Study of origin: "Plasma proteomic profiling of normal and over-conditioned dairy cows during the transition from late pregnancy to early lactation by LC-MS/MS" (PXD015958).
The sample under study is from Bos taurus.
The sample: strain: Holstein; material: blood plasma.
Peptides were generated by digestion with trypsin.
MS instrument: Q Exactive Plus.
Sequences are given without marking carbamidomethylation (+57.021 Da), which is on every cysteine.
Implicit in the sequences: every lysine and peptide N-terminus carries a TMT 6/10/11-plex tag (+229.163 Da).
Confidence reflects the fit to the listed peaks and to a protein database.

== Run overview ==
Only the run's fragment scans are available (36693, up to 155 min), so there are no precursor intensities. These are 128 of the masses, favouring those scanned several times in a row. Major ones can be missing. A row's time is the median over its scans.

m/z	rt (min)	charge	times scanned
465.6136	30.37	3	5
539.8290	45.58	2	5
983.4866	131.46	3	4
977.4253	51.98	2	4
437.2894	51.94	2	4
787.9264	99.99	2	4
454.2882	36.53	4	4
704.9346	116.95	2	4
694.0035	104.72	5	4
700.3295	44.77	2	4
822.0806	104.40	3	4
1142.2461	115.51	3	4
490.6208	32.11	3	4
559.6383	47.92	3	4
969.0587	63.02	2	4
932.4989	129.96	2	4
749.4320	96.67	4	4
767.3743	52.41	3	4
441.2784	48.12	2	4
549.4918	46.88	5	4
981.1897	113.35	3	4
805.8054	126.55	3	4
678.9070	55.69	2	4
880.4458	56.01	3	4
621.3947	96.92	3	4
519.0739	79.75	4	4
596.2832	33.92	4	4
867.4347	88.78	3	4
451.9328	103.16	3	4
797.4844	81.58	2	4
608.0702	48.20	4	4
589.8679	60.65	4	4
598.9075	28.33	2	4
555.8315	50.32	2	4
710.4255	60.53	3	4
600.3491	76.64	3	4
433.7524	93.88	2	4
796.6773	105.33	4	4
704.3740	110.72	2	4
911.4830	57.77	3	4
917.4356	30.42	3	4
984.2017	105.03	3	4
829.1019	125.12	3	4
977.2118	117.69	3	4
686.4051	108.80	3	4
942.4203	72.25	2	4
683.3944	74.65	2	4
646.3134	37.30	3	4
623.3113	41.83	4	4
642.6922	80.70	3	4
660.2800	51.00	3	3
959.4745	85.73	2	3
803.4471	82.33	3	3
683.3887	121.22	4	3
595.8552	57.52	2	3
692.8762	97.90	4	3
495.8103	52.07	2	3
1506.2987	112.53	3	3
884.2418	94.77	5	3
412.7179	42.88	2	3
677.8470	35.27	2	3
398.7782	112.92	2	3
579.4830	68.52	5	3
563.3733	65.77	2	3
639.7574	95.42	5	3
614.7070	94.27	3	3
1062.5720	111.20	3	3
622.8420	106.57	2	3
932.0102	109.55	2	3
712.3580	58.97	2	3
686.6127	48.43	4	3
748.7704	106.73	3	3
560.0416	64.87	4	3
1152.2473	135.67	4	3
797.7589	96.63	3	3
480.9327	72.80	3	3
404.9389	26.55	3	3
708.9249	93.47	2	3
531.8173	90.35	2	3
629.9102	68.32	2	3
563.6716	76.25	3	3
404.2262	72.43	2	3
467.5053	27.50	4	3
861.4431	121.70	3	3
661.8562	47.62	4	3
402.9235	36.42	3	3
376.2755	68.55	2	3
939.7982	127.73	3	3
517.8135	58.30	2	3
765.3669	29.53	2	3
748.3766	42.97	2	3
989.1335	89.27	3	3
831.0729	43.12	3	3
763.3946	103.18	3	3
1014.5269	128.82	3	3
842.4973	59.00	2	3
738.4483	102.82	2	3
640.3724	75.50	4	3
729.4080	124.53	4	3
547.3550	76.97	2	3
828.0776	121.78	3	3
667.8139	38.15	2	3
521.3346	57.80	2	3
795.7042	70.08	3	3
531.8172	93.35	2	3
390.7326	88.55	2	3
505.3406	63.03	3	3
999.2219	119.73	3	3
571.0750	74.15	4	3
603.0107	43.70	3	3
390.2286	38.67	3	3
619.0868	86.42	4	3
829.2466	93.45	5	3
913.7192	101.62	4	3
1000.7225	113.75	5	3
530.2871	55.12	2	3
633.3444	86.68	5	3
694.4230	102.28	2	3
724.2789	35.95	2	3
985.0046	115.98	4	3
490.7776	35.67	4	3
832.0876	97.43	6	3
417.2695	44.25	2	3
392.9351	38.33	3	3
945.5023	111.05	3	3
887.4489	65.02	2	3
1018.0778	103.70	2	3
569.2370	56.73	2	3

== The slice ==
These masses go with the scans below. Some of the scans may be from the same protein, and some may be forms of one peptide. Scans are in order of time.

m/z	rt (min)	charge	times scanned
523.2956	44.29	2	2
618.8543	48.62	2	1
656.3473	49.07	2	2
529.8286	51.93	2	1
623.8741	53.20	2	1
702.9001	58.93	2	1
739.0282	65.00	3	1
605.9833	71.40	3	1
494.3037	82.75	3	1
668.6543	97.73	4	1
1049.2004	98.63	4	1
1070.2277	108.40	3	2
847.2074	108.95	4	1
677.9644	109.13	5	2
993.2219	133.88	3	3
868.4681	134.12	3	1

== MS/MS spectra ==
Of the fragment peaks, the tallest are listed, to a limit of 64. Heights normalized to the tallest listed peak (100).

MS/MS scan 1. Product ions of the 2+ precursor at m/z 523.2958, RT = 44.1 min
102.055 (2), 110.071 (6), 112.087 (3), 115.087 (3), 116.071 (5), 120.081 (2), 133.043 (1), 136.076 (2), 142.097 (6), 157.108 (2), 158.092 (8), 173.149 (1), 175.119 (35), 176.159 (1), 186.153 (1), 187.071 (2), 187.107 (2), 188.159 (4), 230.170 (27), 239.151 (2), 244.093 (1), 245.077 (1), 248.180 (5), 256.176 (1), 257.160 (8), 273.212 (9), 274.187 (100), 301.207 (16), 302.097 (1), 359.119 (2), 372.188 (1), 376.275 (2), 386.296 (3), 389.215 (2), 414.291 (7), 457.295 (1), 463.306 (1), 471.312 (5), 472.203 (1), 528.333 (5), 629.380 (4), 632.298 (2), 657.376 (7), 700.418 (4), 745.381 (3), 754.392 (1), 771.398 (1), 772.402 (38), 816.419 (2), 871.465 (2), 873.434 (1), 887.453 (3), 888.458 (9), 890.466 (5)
Explained peaks:
- 102.055: imm. E
- 112.087: imm. R-NH3
- 157.108: y1-H2O
- 158.092: y1-NH3
- 175.119: y1
- 187.071: int GE
- 230.170: cleaved tag
- 244.093: int GGE
- 245.077: int ED
- 256.176: y2-H2O
- 257.160: y2-NH3
- 273.212: a1
- 274.187: y2
- 301.207: b1
- 302.097: int GED
- 359.119: int GGED
- 372.188: y3-NH3
- 386.296: a2
- 389.215: y3
- 414.291: b2
- 471.312: b3
- 528.333: b4
- 629.380: a5
- 632.298: y6
- 657.376: b5
- 745.381: y7
- 754.392: b6-H2O
- 772.402: b6
- 871.465: b7
Potential peptides: {"ALGGEDVR": "99%"}
Source protein: Alpha-2-HS-glycoprotein (AHSG, P12763)

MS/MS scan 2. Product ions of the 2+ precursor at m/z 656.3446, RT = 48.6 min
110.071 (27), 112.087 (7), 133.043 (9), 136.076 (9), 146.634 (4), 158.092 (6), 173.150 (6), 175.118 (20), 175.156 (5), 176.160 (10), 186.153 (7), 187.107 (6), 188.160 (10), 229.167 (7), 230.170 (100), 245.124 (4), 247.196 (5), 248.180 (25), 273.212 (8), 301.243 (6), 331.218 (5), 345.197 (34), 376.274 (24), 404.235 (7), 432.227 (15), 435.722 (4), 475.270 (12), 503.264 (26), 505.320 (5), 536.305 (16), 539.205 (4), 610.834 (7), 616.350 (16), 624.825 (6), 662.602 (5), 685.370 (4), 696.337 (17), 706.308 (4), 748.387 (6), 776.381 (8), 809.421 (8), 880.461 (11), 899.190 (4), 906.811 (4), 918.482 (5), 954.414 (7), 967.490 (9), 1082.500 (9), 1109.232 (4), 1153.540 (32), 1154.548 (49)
Explained peaks:
- 133.043: imm. C(cam)
- 230.170: cleaved tag
- 345.197: b1
- 376.274: y1
- 404.235: a2
- 432.227: b2
- 475.270: a3
- 503.264: b3
- 536.305: y2
- 616.350: b4
- 696.337: y3
- 748.387: a5
- 776.381: b5
- 809.421: y4
- 880.461: y5
- 967.490: y6
Potential peptides: {"DSALCCK": "99%"}
Source protein: Extracellular matrix protein 1 (ECM1, A0ABI0P3X9)

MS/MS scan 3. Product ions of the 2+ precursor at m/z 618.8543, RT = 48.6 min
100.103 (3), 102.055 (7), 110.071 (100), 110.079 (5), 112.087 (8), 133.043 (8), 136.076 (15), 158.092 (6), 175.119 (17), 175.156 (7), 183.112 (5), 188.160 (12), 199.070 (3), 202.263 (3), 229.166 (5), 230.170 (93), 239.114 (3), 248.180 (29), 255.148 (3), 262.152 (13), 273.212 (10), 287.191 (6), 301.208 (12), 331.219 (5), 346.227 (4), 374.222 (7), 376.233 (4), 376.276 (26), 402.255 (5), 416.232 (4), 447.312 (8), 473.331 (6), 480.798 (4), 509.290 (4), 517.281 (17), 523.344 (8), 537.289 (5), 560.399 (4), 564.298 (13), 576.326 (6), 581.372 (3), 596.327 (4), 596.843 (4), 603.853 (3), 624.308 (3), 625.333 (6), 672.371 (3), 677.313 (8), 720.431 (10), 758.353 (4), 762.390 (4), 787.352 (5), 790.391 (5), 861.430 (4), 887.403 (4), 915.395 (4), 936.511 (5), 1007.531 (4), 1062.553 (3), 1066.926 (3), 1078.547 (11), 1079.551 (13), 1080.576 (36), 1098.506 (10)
Explained peaks:
- 133.043: imm. C(cam)
- 230.170: cleaved tag
- 273.212: a1
- 301.208: b1
- 376.276: y1
- 402.255: b2
- 447.312: y2
- 517.281: b3
- 560.399: y3
- 677.313: b4
- 720.431: y4
- 790.391: b5
- 861.430: b6
- 936.511: y6
Potential peptides: {"ATDCIAK": "99%"}
Source protein: Alpha-2-HS-glycoprotein (AHSG, P12763)

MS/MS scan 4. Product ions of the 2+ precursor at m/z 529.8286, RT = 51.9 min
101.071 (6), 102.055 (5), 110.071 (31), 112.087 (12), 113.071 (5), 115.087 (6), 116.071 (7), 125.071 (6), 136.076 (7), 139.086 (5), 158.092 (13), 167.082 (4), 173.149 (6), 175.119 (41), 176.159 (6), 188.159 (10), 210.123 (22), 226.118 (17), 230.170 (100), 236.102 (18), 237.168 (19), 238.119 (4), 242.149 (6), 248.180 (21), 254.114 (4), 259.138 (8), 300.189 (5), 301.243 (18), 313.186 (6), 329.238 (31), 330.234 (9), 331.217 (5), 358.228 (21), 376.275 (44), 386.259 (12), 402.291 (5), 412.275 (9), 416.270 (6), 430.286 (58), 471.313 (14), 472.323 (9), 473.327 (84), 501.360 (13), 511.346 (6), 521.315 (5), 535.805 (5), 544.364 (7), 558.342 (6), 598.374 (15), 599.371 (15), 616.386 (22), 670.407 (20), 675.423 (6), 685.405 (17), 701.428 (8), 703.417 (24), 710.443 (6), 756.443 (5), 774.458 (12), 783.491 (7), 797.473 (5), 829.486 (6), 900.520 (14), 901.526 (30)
Explained peaks:
- 101.071: imm. Q
- 112.087: imm. R-NH3
- 158.092: y1-NH3
- 175.119: y1
- 230.170: cleaved tag
- 259.138: y2-NH3
- 330.234: a1
- 358.228: b1
- 471.313: b2
- 521.315: parent-NH3²⁺
- 599.371: b3
- 670.407: b4
- 701.428: y6
- 783.491: b5
Potential peptides: {"QLQALTR": "99%"}
Source protein: Extracellular matrix protein 1 (ECM1, A0ABI0P3X9)

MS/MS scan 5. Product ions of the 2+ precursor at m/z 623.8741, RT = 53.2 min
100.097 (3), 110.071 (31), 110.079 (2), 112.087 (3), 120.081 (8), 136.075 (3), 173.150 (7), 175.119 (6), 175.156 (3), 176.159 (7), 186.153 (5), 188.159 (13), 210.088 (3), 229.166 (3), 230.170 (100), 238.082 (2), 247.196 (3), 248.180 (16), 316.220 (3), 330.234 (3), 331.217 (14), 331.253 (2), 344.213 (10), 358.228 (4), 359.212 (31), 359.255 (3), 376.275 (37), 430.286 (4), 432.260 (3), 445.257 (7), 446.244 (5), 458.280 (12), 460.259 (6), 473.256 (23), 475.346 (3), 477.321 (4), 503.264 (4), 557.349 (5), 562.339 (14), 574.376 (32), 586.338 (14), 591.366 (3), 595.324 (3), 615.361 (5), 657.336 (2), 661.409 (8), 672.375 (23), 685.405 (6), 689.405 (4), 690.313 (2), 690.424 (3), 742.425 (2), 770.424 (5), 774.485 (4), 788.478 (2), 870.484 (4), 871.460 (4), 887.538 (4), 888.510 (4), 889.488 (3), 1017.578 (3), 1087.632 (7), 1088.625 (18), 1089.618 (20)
Explained peaks:
- 230.170: cleaved tag
- 316.220: a1
- 344.213: b1
- 359.255: y1-NH3
- 376.275: y1
- 445.257: a2
- 473.256: b2
- 562.339: y3
- 586.338: b3
- 615.361: parent-NH3²⁺
- 661.409: y4
- 685.405: b4
- 742.425: b5
- 774.485: y5
- 871.460: b6
Potential peptides: {"NELVGEK": "99%"}
Source protein: Complement C1r subcomponent (C1R, A0A3Q1MGP1)

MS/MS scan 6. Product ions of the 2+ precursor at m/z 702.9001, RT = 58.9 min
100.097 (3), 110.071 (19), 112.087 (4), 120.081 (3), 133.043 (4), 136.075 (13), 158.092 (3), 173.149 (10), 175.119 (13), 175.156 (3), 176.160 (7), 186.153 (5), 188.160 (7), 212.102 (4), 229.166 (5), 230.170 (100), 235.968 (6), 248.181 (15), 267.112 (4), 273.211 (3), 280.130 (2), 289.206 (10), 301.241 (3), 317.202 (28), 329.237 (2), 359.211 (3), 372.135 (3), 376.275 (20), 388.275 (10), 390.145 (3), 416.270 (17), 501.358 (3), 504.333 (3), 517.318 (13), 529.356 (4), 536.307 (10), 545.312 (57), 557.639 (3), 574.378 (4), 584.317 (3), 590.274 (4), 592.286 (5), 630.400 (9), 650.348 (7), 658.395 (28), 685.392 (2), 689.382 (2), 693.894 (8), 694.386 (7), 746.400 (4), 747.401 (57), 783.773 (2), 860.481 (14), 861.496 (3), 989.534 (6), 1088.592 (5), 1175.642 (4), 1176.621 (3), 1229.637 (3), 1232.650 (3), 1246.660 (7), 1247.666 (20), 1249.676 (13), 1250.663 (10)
Explained peaks:
- 133.043: imm. C(cam)
- 212.102: int PN
- 230.170: cleaved tag
- 289.206: a1
- 317.202: b1
- 372.135: int PNC
- 376.275: y1
- 388.275: a2
- 416.270: b2
- 517.318: a3
- 536.307: y2
- 545.312: b3
- 630.400: a4
- 650.348: y3
- 658.395: b4
- 693.894: parent-H2O²⁺
- 694.386: parent-NH3²⁺
- 747.401: y4
- 860.481: y5
- 989.534: y6
- 1088.592: y7
Potential peptides: {"SVELPNCK": "99%"}
Source protein: Paraoxonase (PON1, Q2KIW1)

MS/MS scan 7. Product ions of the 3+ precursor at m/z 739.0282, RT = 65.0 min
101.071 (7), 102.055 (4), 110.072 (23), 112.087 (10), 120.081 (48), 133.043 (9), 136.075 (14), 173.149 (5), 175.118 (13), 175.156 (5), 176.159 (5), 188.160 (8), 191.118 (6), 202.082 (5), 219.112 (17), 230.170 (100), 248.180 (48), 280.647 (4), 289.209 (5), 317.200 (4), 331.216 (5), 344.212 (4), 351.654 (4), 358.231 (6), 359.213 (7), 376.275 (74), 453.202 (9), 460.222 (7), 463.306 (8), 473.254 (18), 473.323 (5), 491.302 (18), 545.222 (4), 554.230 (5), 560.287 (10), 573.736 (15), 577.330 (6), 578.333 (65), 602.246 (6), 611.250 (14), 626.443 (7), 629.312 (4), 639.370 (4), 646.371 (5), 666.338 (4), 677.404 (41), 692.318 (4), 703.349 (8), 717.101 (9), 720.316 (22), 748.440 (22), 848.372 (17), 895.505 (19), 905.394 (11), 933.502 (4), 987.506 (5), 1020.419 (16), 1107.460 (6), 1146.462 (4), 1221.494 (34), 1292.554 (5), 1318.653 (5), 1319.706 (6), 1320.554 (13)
Explained peaks:
- 101.071: imm. Q
- 120.081: imm. F
- 133.043: imm. C(cam)
- 191.118: int FA-CO
- 202.082: int SGG
- 219.112: int FA
- 230.170: cleaved tag
- 358.231: b1
- 376.275: y1
- 473.254: b2
- 491.302: y2
- 560.287: b3
- 578.333: y3
- 677.404: y4
- 692.318: a4
- 720.316: b4
- 748.440: y5
- 848.372: b5
- 895.505: y6
- 905.394: b6
- 1020.419: b7
- 1107.460: b8
- 1146.462: b9-H2O
- 1221.494: b10
- 1320.554: b11
Potential peptides: {"QDSCQGDSGGVFAVSDK": "99%"}
Source protein: Complement C1r subcomponent (C1R, A0A3Q1MGP1)

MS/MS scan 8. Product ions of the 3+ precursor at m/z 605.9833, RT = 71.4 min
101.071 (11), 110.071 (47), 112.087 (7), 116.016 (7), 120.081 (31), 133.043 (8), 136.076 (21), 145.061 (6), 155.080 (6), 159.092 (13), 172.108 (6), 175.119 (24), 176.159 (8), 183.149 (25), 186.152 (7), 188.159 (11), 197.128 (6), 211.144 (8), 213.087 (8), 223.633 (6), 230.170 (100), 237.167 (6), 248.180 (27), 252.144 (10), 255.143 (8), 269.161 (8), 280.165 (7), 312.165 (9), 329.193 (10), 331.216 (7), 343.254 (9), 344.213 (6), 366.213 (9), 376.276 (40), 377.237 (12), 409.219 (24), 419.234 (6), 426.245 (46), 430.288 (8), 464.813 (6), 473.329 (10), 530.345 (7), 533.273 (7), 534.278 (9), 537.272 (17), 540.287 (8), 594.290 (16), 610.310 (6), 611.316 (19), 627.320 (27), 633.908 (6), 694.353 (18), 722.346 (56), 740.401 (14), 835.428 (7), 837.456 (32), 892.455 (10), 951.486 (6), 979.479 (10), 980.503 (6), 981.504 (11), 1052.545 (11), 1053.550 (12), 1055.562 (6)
Explained peaks:
- 101.071: imm. Q
- 112.087: imm. R-NH3
- 120.081: imm. F
- 133.043: imm. C(cam)
- 175.119: y1
- 230.170: cleaved tag
- 312.165: y3-NH3
- 329.193: y3
- 377.237: b1
- 409.219: y4-NH3
- 419.234: y8²⁺
- 426.245: y4
- 537.272: b2
- 540.287: y5
- 594.290: b3
- 627.320: y6
- 694.353: a4
- 722.346: b4
- 740.401: y7
- 835.428: b5
- 837.456: y8
- 892.455: b6
- 951.486: a7
- 979.479: b7
- 981.504: y10
Potential peptides: {"FCGQLGSPLSNPPGR": "99%"}
Source protein: Complement C1r subcomponent (C1R, A0A3Q1MGP1)

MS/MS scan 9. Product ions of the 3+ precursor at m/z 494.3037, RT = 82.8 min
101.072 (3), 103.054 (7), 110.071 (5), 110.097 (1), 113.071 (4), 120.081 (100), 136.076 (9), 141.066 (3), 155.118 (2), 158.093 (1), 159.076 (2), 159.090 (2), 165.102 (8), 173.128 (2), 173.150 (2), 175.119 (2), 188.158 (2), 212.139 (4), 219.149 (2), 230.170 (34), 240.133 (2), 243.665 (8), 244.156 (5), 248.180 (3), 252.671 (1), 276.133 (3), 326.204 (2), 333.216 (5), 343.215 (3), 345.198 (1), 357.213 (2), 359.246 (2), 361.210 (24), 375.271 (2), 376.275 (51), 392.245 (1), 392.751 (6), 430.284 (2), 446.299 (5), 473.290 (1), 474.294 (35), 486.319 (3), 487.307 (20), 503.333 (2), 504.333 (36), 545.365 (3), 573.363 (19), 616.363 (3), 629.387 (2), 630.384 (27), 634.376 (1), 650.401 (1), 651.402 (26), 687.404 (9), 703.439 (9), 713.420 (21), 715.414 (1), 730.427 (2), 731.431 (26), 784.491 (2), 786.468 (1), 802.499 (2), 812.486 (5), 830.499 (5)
Explained peaks:
- 101.072: imm. Q
- 120.081: imm. F
- 141.066: int GT-H2O
- 159.076: int GT
- 230.170: cleaved tag
- 244.156: y2-NH3²⁺
- 252.671: y2²⁺
- 276.133: int FQ
- 326.204: y3²⁺
- 333.216: a1
- 357.213: int VGTV
- 359.246: y1-NH3
- 361.210: b1
- 376.275: y1
- 446.299: a2
- 474.294: b2
- 486.319: y2-H2O
- 487.307: y2-NH3
- 504.333: y2
- 545.365: a3
- 573.363: b3
- 630.384: b4
- 634.376: y3-NH3
- 651.402: y3
- 703.439: a5
- 713.420: b5-H2O
- 731.431: b5
- 812.486: b6-H2O
- 830.499: b6
Potential peptides: {"MLVGTVFQK": "99%"}
Source protein: Paraoxonase (PON1, Q2KIW1)

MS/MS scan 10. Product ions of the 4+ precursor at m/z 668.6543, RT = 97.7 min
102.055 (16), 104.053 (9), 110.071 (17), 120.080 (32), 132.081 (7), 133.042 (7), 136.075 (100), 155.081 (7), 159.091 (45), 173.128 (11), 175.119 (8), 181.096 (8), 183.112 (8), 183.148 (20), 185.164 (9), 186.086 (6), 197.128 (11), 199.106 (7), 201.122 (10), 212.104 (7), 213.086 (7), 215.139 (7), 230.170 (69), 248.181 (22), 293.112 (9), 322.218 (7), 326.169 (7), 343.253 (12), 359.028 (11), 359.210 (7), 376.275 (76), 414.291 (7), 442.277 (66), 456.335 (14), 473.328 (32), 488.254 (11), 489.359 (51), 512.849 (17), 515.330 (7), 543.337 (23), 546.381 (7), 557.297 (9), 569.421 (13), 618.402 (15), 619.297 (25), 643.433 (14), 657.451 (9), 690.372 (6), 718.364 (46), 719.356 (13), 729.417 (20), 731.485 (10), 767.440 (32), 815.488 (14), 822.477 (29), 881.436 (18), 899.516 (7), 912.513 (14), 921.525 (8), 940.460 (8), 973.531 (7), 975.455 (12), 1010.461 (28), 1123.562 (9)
Explained peaks:
- 102.055: imm. E
- 104.053: imm. M
- 230.170: cleaved tag
- 343.253: b1
- 376.275: y1
- 456.335: b2
- 489.359: y2
- 569.421: b3
- 618.402: y3
- 731.485: y4
- 815.488: b5
- 822.477: b10²⁺
- 912.513: b12-H2O²⁺
- 921.525: b12²⁺
Potential peptides: {"ILLMDLNKEDPTVLELK": "99%"}
Source protein: Paraoxonase (PON1, Q2KIW1)
Apparently also in the isolation window: EEMVYELNPLDPLGR, 3+, precursor 668.68. Ions: y1 175.119, y4 442.277, b2 488.254, b3 619.297, b4 718.364, y7 767.440, b6 1010.461

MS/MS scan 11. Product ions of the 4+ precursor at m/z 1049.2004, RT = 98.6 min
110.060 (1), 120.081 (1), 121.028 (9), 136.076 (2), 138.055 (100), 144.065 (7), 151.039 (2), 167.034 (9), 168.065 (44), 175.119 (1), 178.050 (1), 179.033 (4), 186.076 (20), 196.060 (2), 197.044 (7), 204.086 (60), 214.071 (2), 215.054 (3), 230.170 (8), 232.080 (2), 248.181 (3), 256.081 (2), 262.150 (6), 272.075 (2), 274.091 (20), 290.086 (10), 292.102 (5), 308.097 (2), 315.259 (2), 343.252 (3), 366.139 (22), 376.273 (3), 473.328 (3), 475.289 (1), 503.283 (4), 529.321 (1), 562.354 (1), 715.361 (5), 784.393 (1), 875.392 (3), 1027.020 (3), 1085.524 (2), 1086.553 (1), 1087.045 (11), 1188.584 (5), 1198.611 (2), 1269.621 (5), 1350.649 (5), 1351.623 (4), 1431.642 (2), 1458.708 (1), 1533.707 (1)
Explained peaks:
- 138.055: HexNAc fragment oxonium
- 144.065: HexNAc fragment oxonium
- 168.065: HexNAc-2H2O oxonium
- 175.119: y1
- 186.076: HexNAc-H2O oxonium
- 204.086: HexNAc oxonium
- 230.170: cleaved tag
- 262.150: y2
- 315.259: a1
- 343.252: b1
- 366.139: HexHexNAc oxonium
- 475.289: a2
- 503.283: b2
- 715.361: b4
- 875.392: b5
- 1085.524: b7
- 1087.045: Y1²⁺
- 1188.584: Y2²⁺
- 1198.611: b8
Potential peptides: {"LCPDCPLLAPLNDSR carrying about 2223 Da of N-glycan of unsettled composition, taking the precursor as the M+1 isotope peak": "90%"}
Source protein: Alpha-2-HS-glycoprotein (AHSG, P12763)

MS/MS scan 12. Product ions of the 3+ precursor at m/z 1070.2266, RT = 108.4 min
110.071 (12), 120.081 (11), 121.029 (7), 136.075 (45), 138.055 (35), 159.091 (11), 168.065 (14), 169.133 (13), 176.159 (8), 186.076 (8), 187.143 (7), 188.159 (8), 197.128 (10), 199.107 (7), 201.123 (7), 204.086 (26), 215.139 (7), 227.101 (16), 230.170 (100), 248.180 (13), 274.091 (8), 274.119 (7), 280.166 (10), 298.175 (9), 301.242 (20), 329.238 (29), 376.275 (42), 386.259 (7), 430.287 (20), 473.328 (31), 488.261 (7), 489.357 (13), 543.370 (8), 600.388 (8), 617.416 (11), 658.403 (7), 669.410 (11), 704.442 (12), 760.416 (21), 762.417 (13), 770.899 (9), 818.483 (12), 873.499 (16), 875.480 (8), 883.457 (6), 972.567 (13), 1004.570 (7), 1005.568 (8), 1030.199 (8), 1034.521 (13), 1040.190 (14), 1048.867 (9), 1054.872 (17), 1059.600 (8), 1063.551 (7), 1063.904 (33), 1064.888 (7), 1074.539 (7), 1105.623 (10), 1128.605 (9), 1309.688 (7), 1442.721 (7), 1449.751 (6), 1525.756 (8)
Explained peaks:
- 120.081: imm. F
- 136.075: imm. Y
- 159.091: imm. W
- 230.170: cleaved tag
- 376.275: y1
- 489.357: y2
- 760.416: b5
- 873.499: b6
- 972.567: b7
- 1059.600: b8
Potential peptides: {"W(ox)VATGIVSWGIGCGEGYGFYTNVLK": "35%"}
Source protein: Complement C1r subcomponent (C1R, A0A3Q1MGP1), if the peptide is right

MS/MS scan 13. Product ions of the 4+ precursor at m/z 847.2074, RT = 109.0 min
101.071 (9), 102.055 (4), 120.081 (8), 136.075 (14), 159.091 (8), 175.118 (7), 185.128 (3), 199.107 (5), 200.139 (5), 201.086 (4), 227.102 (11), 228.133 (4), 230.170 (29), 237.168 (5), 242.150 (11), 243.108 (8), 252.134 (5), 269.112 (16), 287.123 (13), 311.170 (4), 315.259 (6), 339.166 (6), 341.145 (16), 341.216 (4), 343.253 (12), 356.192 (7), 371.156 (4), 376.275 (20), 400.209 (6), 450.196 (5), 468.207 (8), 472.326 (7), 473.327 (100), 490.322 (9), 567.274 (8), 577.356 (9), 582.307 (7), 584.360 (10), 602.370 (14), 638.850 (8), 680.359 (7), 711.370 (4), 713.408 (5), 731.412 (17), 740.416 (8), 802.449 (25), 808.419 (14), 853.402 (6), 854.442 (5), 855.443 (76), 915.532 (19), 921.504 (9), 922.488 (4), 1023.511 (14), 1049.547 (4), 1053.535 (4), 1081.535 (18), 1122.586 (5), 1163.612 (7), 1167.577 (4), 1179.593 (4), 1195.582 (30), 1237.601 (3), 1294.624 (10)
Explained peaks:
- 101.071: imm. Q
- 102.055: imm. E
- 120.081: imm. F
- 136.075: imm. Y
- 185.128: int LA
- 199.107: int PE-CO
- 200.139: int NI-CO
- 201.086: int AE
- 227.102: int PE
- 228.133: int NI
- 230.170: cleaved tag
- 237.168: y2²⁺
- 242.150: int LQ
- 243.108: int QN
- 252.134: int PPG
- 315.259: a1
- 339.166: int PPGS
- 341.145: int PEN
- 341.216: int VLQ
- 343.253: b1
- 356.192: int IQN
- 371.156: int PGSE
- 376.275: y1
- 468.207: int PPGSE
- 473.327: y2
- 490.322: b2
- 567.274: int PPGSEV
- 577.356: b3
- 584.360: y3-H2O
- 602.370: y3
- 713.408: y4-H2O
- 731.412: y4
- 740.416: b4
- 802.449: y5
- 855.443: b5
- 915.532: y6
- 1081.535: b7
- 1195.582: b8
Potential peptides: {"IFSYDPENPPGSEVLQIQNILAEEPK": "99%"}
Source protein: Paraoxonase (PON1, Q2KIW1)

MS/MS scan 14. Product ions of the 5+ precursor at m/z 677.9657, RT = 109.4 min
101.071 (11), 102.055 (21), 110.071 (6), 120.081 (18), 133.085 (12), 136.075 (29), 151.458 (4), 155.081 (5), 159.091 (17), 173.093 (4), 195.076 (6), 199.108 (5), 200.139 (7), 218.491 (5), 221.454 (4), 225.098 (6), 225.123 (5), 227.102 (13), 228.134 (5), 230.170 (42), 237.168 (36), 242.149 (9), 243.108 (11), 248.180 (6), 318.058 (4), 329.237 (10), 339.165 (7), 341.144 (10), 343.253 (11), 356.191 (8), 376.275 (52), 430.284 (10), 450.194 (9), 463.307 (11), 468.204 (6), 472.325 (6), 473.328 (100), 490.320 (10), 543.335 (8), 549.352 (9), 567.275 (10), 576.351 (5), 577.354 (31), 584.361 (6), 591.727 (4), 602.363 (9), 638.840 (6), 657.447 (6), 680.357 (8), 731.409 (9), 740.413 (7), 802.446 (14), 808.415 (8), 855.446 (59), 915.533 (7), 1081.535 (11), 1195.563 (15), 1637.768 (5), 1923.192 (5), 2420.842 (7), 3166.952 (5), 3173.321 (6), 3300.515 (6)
The same neutral mass as scan 13, at another charge and at about the same time. The peaks in common include that scan's b7, y1, y2, y2²⁺, y3, y4, y5 and y6.
Explained peaks:
- 101.071: imm. Q
- 102.055: imm. E
- 120.081: imm. F
- 136.075: imm. Y
- 155.081: int PG
- 199.108: int PE-CO
- 200.139: int NI-CO
- 227.102: int PE
- 228.134: int NI
- 230.170: cleaved tag
- 237.168: y2²⁺
- 242.149: int LQ
- 243.108: int QN
- 339.165: int PPGS
- 341.144: int PEN
- 343.253: b1
- 356.191: int IQN
- 376.275: y1
- 468.204: int PPGSE
- 473.328: y2
- 490.320: b2
- 549.352: a3
- 567.275: int PPGSEV
- 577.354: b3
- 584.361: y3-H2O
- 602.363: y3
- 731.409: y4
- 740.413: b4
- 802.446: y5
- 855.446: b5
- 915.533: y6
- 1081.535: b7
Potential peptides: {"IFSYDPENPPGSEVLQIQNILAEEPK": "99%"}
Source protein: Paraoxonase (PON1, Q2KIW1)

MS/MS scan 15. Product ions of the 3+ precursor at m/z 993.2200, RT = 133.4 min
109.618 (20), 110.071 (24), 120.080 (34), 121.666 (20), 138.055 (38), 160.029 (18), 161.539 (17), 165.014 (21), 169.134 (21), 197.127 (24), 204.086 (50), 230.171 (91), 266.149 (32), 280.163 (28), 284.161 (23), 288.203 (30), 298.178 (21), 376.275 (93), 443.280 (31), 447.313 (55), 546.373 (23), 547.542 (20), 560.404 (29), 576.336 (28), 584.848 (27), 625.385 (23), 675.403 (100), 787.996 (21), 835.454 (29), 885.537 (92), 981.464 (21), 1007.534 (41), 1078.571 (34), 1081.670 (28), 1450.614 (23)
Compared with scan 3, this peptide measures about 1740.94 Da heavier. The peaks in common include that scan's y1, y2 and y3.
Explained peaks:
- 120.080: imm. F
- 169.134: int VP-CO
- 197.127: int VP
- 230.171: cleaved tag
- 266.149: int PVS-H2O
- 284.161: int PVS
- 376.275: y1
- 447.313: y2
- 560.404: y3
- 576.336: b3
- 675.403: b4
- 835.454: y5
- 885.537: b6
- 1007.534: y7
- 1078.571: y8
- 1081.670: b8
Potential peptides: {"AQFVPLPVSVSVEFAVAATDCIAK": "90%"}
Source protein: Alpha-2-HS-glycoprotein (AHSG, P12763)

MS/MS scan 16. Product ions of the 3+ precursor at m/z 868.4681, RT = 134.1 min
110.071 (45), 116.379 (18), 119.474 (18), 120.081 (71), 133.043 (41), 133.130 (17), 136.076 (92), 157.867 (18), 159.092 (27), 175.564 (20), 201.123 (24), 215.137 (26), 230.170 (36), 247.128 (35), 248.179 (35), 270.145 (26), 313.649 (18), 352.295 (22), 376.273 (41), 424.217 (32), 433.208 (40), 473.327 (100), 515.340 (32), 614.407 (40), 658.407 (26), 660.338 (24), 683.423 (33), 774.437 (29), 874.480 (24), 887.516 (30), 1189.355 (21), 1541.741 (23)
Explained peaks: nothing assigned
Potential peptides: no peptide assigned

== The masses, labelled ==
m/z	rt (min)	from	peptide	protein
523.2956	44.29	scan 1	ALGGEDVR	AHSG
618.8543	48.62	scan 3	ATDCIAK	AHSG
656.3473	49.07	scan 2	DSALCCK	ECM1
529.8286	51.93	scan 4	QLQALTR	ECM1
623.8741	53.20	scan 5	NELVGEK	C1R
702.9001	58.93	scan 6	SVELPNCK	PON1
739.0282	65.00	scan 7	QDSCQGDSGGVFAVSDK	C1R
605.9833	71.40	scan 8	FCGQLGSPLSNPPGR	C1R
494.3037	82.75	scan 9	MLVGTVFQK	PON1
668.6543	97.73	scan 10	ILLMDLNKEDPTVLELK	PON1
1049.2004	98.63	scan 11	LCPDCPLLAPLNDSR with an N-glycan of about 2223 Da, composition not settled, taking the precursor as the M+1 isotope peak	AHSG
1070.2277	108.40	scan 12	W(ox)VATGIVSWGIGCGEGYGFYTNVLK (only a guess)	C1R, if the peptide is right
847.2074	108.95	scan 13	IFSYDPENPPGSEVLQIQNILAEEPK	PON1
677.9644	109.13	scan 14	IFSYDPENPPGSEVLQIQNILAEEPK	PON1
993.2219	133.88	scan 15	AQFVPLPVSVSVEFAVAATDCIAK	AHSG
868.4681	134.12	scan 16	unassigned	-

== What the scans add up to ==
- Scans 1, 3, 11 and 15: 4 peptides of Alpha-2-HS-glycoprotein (AHSG, P12763). These scans cover residues 145-159, 188-211 and 238-245 of its 359 residues.
- Scans 2 and 4: 2 peptides of Extracellular matrix protein 1 (ECM1, A0ABI0P3X9). These scans cover residues 368-374 and 516-522 of its 574 residues.
- Scans 5, 7 and 8: 3 peptides of Complement C1r subcomponent (C1R, A0A3Q1MGP1). These scans cover residues 102-116, 451-457 and 661-677 of its 719 residues. Scan 12 may belong here too.
- Scans 6, 9, 10, 13 and 14: 4 peptides of Paraoxonase (PON1, Q2KIW1). These scans cover residues 36-43, 85-101, 291-316 and 341-349 of its 355 residues.